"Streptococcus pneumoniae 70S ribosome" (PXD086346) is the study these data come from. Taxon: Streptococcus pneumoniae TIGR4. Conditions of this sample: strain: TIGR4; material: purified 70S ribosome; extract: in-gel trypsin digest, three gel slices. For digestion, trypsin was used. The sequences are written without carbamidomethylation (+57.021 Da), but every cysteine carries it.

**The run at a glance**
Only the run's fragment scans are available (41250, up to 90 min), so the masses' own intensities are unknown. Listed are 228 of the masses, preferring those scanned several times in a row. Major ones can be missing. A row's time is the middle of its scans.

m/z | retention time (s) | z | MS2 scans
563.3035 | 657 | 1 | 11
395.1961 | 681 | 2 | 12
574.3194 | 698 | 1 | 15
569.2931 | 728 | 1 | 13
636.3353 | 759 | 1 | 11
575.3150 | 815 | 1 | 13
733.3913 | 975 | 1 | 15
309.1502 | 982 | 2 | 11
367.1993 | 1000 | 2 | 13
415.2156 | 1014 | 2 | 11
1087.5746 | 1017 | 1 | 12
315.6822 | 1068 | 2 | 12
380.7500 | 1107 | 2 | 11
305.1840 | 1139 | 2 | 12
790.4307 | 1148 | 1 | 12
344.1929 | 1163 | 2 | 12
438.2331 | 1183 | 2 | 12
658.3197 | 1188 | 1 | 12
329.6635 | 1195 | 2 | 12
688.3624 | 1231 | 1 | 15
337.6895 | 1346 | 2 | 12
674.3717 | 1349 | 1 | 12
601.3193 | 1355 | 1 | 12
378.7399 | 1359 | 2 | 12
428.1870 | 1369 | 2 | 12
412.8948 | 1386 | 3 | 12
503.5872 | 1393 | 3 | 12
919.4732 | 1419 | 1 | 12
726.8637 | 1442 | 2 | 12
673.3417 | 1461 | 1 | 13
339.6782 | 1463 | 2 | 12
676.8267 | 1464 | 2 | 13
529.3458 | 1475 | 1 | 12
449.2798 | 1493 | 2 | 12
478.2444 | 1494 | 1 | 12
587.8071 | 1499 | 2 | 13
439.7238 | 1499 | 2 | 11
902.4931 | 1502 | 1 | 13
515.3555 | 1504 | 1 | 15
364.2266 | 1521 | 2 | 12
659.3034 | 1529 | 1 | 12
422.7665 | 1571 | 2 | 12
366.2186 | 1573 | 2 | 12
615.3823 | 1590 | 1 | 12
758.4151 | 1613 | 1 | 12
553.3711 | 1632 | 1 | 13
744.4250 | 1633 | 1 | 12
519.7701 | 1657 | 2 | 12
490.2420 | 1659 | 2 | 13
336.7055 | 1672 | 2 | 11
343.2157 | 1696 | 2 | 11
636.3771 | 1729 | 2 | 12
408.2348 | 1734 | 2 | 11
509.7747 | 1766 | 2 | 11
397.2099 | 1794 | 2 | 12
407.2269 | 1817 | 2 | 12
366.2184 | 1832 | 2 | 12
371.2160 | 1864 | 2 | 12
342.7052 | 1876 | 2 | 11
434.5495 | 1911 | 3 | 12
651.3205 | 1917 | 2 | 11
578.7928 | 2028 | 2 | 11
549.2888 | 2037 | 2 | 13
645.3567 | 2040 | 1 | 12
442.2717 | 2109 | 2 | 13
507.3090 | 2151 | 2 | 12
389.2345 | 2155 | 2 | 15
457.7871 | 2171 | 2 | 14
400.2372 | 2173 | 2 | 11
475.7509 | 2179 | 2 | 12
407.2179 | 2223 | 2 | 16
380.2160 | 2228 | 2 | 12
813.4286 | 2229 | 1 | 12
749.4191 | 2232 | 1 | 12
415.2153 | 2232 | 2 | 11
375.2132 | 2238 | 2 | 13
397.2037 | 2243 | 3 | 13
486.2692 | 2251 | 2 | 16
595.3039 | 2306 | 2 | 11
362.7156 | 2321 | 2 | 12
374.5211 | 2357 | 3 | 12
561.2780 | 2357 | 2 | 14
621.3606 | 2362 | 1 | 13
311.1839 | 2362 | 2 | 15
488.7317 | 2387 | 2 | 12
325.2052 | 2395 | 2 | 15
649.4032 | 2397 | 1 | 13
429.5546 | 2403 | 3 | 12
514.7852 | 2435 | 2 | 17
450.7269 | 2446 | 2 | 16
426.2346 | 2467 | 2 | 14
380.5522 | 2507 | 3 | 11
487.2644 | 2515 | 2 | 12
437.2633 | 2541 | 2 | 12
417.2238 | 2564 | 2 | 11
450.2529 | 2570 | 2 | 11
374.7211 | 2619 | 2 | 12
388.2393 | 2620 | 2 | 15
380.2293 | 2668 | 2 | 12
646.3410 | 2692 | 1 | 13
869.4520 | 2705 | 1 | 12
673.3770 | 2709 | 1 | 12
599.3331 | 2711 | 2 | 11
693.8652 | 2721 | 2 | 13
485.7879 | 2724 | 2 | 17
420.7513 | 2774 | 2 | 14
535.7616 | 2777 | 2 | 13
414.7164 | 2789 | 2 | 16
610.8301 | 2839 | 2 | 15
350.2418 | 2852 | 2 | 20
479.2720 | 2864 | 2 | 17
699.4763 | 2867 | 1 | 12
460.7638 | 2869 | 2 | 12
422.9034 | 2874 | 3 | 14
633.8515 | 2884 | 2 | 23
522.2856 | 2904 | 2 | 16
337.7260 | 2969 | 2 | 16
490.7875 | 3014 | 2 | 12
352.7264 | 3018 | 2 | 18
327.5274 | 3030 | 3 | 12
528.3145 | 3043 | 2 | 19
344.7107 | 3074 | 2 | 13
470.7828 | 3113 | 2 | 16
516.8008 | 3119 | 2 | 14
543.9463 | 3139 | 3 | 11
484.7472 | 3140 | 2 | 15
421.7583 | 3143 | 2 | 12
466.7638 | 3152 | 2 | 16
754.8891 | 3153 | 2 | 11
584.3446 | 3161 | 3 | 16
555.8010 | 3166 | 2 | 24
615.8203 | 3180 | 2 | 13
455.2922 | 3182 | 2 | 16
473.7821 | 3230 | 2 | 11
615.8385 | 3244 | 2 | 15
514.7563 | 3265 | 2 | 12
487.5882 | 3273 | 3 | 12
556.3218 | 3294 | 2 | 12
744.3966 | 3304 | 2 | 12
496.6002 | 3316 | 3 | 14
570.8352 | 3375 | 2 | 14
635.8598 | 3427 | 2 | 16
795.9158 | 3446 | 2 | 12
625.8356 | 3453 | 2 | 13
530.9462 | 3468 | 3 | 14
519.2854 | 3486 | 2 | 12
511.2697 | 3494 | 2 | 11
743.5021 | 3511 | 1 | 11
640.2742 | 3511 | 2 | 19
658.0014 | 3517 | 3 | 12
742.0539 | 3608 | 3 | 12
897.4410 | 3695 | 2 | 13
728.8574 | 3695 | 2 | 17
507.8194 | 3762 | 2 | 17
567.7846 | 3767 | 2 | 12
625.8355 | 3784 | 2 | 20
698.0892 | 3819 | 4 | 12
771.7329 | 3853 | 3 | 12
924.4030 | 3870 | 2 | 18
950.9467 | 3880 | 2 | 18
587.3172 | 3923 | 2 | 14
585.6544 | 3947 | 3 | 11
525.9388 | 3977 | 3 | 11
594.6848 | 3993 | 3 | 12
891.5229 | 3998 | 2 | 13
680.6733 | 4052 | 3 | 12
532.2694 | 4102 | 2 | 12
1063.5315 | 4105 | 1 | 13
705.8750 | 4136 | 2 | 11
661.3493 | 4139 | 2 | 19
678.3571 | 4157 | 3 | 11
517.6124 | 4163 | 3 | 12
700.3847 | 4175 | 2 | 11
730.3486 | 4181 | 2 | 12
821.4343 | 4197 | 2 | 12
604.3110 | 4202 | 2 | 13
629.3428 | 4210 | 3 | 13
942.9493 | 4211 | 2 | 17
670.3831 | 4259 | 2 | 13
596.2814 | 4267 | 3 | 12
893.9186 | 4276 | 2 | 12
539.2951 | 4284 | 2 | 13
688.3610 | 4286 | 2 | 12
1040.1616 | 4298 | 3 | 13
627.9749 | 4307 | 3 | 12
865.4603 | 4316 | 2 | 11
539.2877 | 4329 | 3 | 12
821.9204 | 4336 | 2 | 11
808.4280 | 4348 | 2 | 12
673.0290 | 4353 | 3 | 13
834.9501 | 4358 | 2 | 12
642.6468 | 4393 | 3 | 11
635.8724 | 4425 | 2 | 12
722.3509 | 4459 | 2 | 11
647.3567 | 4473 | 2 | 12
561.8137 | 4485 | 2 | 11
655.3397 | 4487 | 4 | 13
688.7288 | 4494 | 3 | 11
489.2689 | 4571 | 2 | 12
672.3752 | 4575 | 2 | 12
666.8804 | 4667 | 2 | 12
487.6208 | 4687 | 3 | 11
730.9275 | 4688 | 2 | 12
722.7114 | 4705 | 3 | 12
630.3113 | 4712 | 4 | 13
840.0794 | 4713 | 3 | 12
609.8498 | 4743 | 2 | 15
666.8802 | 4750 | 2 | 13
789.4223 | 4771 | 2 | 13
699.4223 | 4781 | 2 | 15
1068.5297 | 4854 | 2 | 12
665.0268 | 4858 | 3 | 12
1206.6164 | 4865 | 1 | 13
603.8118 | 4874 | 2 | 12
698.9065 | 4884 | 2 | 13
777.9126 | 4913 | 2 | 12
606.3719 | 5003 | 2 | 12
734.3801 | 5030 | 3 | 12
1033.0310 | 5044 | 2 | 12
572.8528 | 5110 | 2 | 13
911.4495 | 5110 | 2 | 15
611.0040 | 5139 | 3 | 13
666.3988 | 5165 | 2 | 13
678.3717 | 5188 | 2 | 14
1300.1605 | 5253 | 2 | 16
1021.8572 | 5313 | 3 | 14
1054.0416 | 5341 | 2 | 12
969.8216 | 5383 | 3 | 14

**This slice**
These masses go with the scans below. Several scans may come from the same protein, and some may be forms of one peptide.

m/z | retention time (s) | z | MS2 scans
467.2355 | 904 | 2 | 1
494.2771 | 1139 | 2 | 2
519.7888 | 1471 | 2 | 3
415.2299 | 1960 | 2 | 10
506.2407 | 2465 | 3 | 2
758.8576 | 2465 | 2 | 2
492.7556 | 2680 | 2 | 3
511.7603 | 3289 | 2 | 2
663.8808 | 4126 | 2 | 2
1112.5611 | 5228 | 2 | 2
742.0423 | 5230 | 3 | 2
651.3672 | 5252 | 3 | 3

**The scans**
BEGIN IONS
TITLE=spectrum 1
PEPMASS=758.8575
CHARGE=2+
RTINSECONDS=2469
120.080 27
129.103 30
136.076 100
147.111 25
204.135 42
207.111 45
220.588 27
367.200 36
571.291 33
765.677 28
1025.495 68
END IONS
Ion assignments: 136.076 imm(Y), 207.111 a2, 204.135 y2, 367.200 y3, 571.291 y5, 129.103 y1-H2O, 120.080 imm(F), 147.111 y1
Peptide matches:
* AYQEPNKDGFYGK (90%)
From: Tryptophan synthase beta chain (trpB, Q97P32)

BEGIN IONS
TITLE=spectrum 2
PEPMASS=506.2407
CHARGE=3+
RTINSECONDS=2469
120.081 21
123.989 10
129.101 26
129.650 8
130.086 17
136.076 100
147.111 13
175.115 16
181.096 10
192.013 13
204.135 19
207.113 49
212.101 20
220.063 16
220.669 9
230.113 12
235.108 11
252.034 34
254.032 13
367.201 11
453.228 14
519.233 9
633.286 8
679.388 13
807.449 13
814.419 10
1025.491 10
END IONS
The same neutral mass as scan 1, at another charge and at about the same time. Shared peaks include that scan's y1, y2 and y3.
Ion assignments: 136.076 imm(Y), 207.113 a2, 129.101 y1-H2O, 120.081 imm(F), 212.101 internal PN, 204.135 y2, 130.086 y1-NH3, 147.111 y1, 367.201 y3, 235.108 b2, 814.419 y7, 1025.491 y9, 633.286 y11-NH3++
Peptide matches:
* AYQEPNKDGFYGK (99%)
From: Tryptophan synthase beta chain (trpB, Q97P32)

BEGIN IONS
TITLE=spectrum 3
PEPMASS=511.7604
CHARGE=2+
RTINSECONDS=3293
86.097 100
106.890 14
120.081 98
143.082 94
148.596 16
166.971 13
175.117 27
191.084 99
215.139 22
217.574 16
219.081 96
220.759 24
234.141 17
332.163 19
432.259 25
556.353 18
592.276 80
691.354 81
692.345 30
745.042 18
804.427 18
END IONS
Ion assignments: 86.097 imm(L/I), 191.084 a2, 219.081 b2, 691.354 y6, 592.276 y5, 175.117 y1, 432.259 y4, 332.163 b3, 804.427 y7
Peptide matches:
* SMIVCLSGR (99%)
From: Tryptophan synthase beta chain (trpB, Q97P32)

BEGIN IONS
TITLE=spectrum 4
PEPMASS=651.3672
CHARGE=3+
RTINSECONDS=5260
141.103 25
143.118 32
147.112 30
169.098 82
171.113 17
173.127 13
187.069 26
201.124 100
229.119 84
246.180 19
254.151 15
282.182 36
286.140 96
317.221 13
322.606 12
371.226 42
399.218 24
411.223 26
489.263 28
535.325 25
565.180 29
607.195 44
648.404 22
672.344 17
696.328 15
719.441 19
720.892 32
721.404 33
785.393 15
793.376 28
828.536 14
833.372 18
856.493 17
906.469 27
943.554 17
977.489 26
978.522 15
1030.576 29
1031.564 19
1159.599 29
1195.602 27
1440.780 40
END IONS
Ion assignments: 201.124 a2, 286.140 b3, 229.119 b2, 169.098 internal PA, 371.226 a4, 1440.780 y14, 282.182 internal IPA, 720.892 y14++, 143.118 internal GI-CO, 147.112 y1, 1030.576 y10, 1159.599 y11, 411.223 internal PALE, 187.069 internal EG, 535.325 y5, 141.103 internal PA-CO, 399.218 b4, 648.404 y6, 246.180 y2, 719.441 y7, 171.113 internal GI, 856.493 y8, 943.554 y9, 317.221 y3
Peptide matches:
* VEGIIPALESSHAIAFAVK (99%)
From: Tryptophan synthase beta chain (trpB, Q97P32)

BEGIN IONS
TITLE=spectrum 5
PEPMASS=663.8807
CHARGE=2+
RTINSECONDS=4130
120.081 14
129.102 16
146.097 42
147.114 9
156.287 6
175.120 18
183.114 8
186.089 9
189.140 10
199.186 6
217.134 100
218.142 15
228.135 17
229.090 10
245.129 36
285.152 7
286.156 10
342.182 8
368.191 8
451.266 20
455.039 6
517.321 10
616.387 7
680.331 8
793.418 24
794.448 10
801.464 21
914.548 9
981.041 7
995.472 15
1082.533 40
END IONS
Ion assignments: 793.418 b8-NH3, 801.464 y7, 228.135 b2, 129.102 y1-H2O, 517.321 y4, 914.548 y8, 147.114 y1, 342.182 b3, 616.387 y5
Peptide matches:
* INNALGQVWLAK (99%)
From: Tryptophan synthase beta chain (trpB, Q97P32)

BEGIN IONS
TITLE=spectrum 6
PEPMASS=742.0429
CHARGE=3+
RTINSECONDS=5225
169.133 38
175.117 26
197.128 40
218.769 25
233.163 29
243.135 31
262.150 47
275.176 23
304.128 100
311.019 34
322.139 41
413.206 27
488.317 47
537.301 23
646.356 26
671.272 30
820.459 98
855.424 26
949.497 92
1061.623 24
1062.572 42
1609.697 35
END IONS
Ion assignments: 304.128 b3-H2O, 820.459 y7, 949.497 y8, 262.150 y2, 488.317 y4, 1062.572 y9, 322.139 b3, 197.128 internal VP, 169.133 internal VP-CO, 175.117 y1
Peptide matches:
* ASYVPVTDEEALEGFQLLSR (90%)
From: Tryptophan synthase beta chain (trpB, Q97P32)

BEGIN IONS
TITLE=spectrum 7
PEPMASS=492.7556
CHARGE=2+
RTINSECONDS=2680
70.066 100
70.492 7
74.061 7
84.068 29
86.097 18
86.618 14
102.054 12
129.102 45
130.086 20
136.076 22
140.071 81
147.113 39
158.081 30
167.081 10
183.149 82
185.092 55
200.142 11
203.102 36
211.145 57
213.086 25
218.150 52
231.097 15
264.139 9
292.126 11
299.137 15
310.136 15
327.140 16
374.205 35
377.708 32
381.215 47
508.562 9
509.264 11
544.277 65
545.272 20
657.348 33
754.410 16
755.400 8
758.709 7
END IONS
Ion assignments: 70.066 imm(P), 183.149 internal PL-CO, 544.277 y4, 211.145 internal PL, 218.150 y2, 381.215 y3, 129.102 y1-H2O, 147.113 y1, 203.102 a2, 374.205 internal PLY, 657.348 y5, 377.708 y6++, 213.086 b2-H2O, 136.076 imm(Y), 130.086 y1-NH3, 86.097 imm(L/I), 754.410 y6, 231.097 b2, 310.136 b3-H2O, 102.054 a1, 74.061 imm(T)
Peptide matches:
* ETPLYYAK (99%)
From: Tryptophan synthase beta chain (trpB, Q97P32)

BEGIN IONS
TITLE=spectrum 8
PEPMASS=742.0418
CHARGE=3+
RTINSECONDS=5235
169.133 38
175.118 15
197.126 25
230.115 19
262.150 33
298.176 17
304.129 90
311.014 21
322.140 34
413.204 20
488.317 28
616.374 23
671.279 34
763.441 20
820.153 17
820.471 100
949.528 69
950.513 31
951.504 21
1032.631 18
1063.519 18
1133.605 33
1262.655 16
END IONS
The same precursor as scan 6 and at about the same time. Recurring here: scan 6's b3, y1, y2, y4 and y7.
Ion assignments: 820.471 y7, 304.129 b3-H2O, 169.133 internal VP-CO, 322.140 b3, 262.150 y2, 488.317 y4, 197.126 internal VP, 616.374 y5, 763.441 y6, 413.204 internal PVTD, 298.176 internal PVT, 1262.655 y11, 175.118 y1
Peptide matches:
* ASYVPVTDEEALEGFQLLSR (90%)
From: Tryptophan synthase beta chain (trpB, Q97P32)

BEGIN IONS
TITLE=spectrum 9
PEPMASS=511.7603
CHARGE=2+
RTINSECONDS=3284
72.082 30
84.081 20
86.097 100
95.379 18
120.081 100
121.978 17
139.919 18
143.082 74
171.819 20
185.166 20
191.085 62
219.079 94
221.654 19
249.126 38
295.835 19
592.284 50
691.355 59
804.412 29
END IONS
Same precursor as scan 3 and at about the same time. Recurring here: that scan's b2, y5 and y6.
Ion assignments: 86.097 imm(L/I), 219.079 b2, 191.085 a2, 691.355 y6, 592.284 y5, 72.082 imm(V)
Peptide matches:
* SMIVCLSGR (90%)
From: Tryptophan synthase beta chain (trpB, Q97P32)

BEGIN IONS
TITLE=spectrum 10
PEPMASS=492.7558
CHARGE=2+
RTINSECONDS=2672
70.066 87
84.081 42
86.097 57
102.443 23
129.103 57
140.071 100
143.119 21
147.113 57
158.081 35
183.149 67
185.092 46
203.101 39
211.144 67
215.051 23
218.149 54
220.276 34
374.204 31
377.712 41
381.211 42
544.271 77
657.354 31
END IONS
The same precursor as scan 7 and at about the same time. Shared peaks include that scan's y1, y2, y3, y4, y5 and y6++.
Ion assignments: 70.066 imm(P), 544.271 y4, 183.149 internal PL-CO, 211.144 internal PL, 86.097 imm(L/I), 147.113 y1, 129.103 y1-H2O, 218.149 y2, 381.211 y3, 84.081 imm(K-NH3), 377.712 y6++, 203.101 a2, 374.204 internal PLY, 657.354 y5
Peptide matches:
* ETPLYYAK (99%)
From: Tryptophan synthase beta chain (trpB, Q97P32)

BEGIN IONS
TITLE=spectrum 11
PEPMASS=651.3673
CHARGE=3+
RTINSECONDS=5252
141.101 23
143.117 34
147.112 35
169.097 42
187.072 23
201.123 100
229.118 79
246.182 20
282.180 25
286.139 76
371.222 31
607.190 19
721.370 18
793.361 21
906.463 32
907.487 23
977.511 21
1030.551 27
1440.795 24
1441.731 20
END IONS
Same precursor as scan 4 and at about the same time. Shared peaks include scan 4's b2, b3, y1, y2 and y14.
Ion assignments: 201.123 a2, 229.118 b2, 286.139 b3, 169.097 internal PA, 147.112 y1, 1030.551 y10, 282.180 internal IPA, 1440.795 y14, 187.072 internal EG, 141.101 internal PA-CO, 246.182 y2
Peptide matches:
* VEGIIPALESSHAIAFAVK (90%)
From: Tryptophan synthase beta chain (trpB, Q97P32)

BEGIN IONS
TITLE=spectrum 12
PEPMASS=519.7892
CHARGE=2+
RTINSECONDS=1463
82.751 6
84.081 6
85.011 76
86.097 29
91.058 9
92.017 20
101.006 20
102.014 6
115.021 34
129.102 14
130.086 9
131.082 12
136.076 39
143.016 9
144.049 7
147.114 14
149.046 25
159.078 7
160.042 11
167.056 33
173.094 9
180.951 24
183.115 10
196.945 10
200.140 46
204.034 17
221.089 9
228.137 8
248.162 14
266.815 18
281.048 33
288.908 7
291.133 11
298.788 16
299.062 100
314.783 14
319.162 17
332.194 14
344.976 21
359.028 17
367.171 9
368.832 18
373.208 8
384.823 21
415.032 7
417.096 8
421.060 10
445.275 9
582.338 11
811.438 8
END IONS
Ion assignments: 200.140 a2, 86.097 imm(L/I), 147.114 y1, 332.194 y4, 129.102 y1-H2O, 582.338 y6, 130.086 y1-NH3, 445.275 y5, 228.137 b2, 811.438 y8, 84.081 imm(K-NH3)
Peptide matches:
* NLTQHIGGAK (99%)
From: Tryptophan synthase beta chain (trpB, Q97P32)

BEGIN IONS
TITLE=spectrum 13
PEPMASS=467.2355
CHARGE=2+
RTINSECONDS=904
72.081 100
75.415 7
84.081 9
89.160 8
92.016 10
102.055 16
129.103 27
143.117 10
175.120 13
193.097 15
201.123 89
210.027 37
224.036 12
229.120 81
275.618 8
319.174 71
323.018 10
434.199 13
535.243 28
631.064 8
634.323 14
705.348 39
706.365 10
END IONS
Ion assignments: 72.081 imm(V), 201.123 a2, 229.120 b2, 319.174 y3, 705.348 y7, 535.243 y5, 102.055 imm(E), 634.323 y6, 175.120 y1, 434.199 y4
Peptide matches:
* VEAVTDGSR (99%)
From: Tryptophan synthase beta chain (trpB, Q97P32)

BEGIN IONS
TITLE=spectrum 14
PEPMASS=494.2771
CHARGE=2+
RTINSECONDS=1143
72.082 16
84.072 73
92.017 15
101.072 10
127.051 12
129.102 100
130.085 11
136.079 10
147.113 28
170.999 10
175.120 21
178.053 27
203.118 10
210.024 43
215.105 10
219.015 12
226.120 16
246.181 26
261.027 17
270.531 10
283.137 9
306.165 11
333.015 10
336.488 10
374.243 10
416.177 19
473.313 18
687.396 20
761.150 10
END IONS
Ion assignments: 129.102 y1-H2O, 147.113 y1, 246.181 y2, 687.396 y6, 416.177 b4, 473.313 y4, 72.082 imm(V), 130.085 y1-NH3, 374.243 y3, 101.072 imm(Q), 283.137 b3-H2O
Peptide matches:
* GDKDVVQVK (99%)
From: Tryptophan synthase beta chain (trpB, Q97P32)

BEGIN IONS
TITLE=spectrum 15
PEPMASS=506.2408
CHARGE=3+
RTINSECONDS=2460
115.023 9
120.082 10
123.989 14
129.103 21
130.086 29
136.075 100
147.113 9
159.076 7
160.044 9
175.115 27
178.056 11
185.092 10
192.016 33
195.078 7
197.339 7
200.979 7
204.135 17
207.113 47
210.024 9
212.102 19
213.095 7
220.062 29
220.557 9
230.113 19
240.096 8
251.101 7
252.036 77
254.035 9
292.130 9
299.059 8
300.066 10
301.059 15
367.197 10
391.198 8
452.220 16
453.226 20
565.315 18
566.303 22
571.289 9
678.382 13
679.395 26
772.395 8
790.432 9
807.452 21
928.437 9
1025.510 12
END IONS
The same neutral mass as scan 1, at another charge and at about the same time. Shared peaks include that scan's y1, y2, y3 and y5.
Ion assignments: 136.075 imm(Y), 207.113 a2, 130.086 y1-NH3, 129.103 y1-H2O, 204.135 y2, 1025.510 y9, 120.082 imm(F), 367.197 y3, 928.437 y8, 571.289 y5, 147.113 y1
Peptide matches:
* AYQEPNKDGFYGK (99%)
From: Tryptophan synthase beta chain (trpB, Q97P32)

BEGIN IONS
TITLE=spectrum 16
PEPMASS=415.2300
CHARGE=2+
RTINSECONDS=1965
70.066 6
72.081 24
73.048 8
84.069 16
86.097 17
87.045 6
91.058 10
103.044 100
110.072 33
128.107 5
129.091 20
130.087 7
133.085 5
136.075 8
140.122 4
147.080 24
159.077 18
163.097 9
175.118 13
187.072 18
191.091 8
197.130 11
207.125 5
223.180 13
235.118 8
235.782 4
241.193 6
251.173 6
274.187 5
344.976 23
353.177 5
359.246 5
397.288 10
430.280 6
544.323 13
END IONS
Ion assignments: 72.081 imm(V), 159.077 a2, 187.072 b2, 86.097 imm(L/I), 544.323 y5, 175.118 y1, 430.280 y4, 359.246 y3, 207.125 y4-NH3++
Peptide matches:
* DAVNAALR (99%)
From: Tryptophan synthase beta chain (trpB, Q97P32)

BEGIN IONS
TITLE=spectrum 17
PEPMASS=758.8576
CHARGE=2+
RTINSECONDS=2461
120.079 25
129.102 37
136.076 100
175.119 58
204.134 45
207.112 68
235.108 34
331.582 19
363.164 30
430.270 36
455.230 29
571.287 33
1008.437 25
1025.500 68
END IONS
The same neutral mass as scan 15, in a different charge state and at about the same time. The peaks in common include scan 15's y2, y5 and y9.
Ion assignments: 136.076 imm(Y), 207.112 a2, 1025.500 y9, 204.134 y2, 129.102 y1-H2O, 235.108 b2, 571.287 y5, 363.164 b3, 120.079 imm(F)
Peptide matches:
* AYQEPNKDGFYGK (90%)
From: Tryptophan synthase beta chain (trpB, Q97P32)

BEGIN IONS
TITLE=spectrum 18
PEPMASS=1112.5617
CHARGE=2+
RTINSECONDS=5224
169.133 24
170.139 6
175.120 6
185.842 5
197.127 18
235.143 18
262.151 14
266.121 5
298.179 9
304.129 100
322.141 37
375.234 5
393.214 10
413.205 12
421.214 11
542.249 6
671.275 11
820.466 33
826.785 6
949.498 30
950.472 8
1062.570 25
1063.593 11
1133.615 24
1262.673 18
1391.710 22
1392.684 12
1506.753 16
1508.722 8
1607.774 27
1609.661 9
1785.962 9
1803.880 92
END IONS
The same neutral mass as scan 6, in a different charge state and at about the same time. Recurring here: that scan's b3, y1, y2, y7 and y8.
Ion assignments: 304.129 b3-H2O, 1803.880 y16, 322.141 b3, 820.466 y7, 949.498 y8, 1607.774 y14, 169.133 internal VP-CO, 1133.615 y10, 1391.710 y12, 197.127 internal VP, 1262.673 y11, 1506.753 y13, 262.151 y2, 413.205 internal PVTD, 421.214 b4, 393.214 a4, 175.120 y1, 375.234 y3
Peptide matches:
* ASYVPVTDEEALEGFQLLSR (99%)
From: Tryptophan synthase beta chain (trpB, Q97P32)

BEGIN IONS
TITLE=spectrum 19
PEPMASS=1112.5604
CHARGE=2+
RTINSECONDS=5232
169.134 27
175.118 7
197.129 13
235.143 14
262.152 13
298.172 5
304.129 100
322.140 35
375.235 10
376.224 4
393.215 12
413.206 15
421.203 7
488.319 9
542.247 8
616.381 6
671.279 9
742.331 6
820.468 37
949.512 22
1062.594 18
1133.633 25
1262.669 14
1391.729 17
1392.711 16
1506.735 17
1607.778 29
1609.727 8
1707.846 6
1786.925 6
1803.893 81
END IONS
The same neutral mass as scan 6, in a different charge state and at about the same time. Shared peaks include that scan's b3, y1, y2, y4, y7, y8 and y9.
Ion assignments: 304.129 b3-H2O, 1803.893 y16, 820.468 y7, 322.140 b3, 1607.778 y14, 169.134 internal VP-CO, 1133.633 y10, 949.512 y8, 1062.594 y9, 1391.729 y12, 1506.735 y13, 413.206 internal PVTD, 1262.669 y11, 262.152 y2, 197.129 internal VP, 393.215 a4, 375.235 y3, 488.319 y4, 542.247 internal PVTDE, 175.118 y1, 421.203 b4, 616.381 y5
Peptide matches:
* ASYVPVTDEEALEGFQLLSR (99%)
From: Tryptophan synthase beta chain (trpB, Q97P32)

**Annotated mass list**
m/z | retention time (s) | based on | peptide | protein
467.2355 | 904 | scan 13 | VEAVTDGSR | trpB
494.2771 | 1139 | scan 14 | GDKDVVQVK | trpB
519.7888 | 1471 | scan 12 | NLTQHIGGAK | trpB
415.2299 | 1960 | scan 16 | DAVNAALR | trpB
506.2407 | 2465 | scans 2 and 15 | AYQEPNKDGFYGK | trpB
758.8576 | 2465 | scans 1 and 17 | AYQEPNKDGFYGK | trpB
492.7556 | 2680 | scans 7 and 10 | ETPLYYAK | trpB
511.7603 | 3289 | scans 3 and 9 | SMIVCLSGR | trpB
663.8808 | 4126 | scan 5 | INNALGQVWLAK | trpB
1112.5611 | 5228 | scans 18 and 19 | ASYVPVTDEEALEGFQLLSR | trpB
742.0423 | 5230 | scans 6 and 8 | ASYVPVTDEEALEGFQLLSR | trpB
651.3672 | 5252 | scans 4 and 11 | VEGIIPALESSHAIAFAVK | trpB

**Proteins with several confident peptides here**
- Scans 1, 2, 3, 4, 5, 6, 7, 8, 9, 10, 11, 12, 13, 14, 15, 16, 17, 18 and 19: 10 peptides of Tryptophan synthase beta chain (trpB, Q97P32). These scans cover residues 2-14, 59-76, 92-103, 160-168, 172-179, 327-365 and 375-392 of its 407 residues.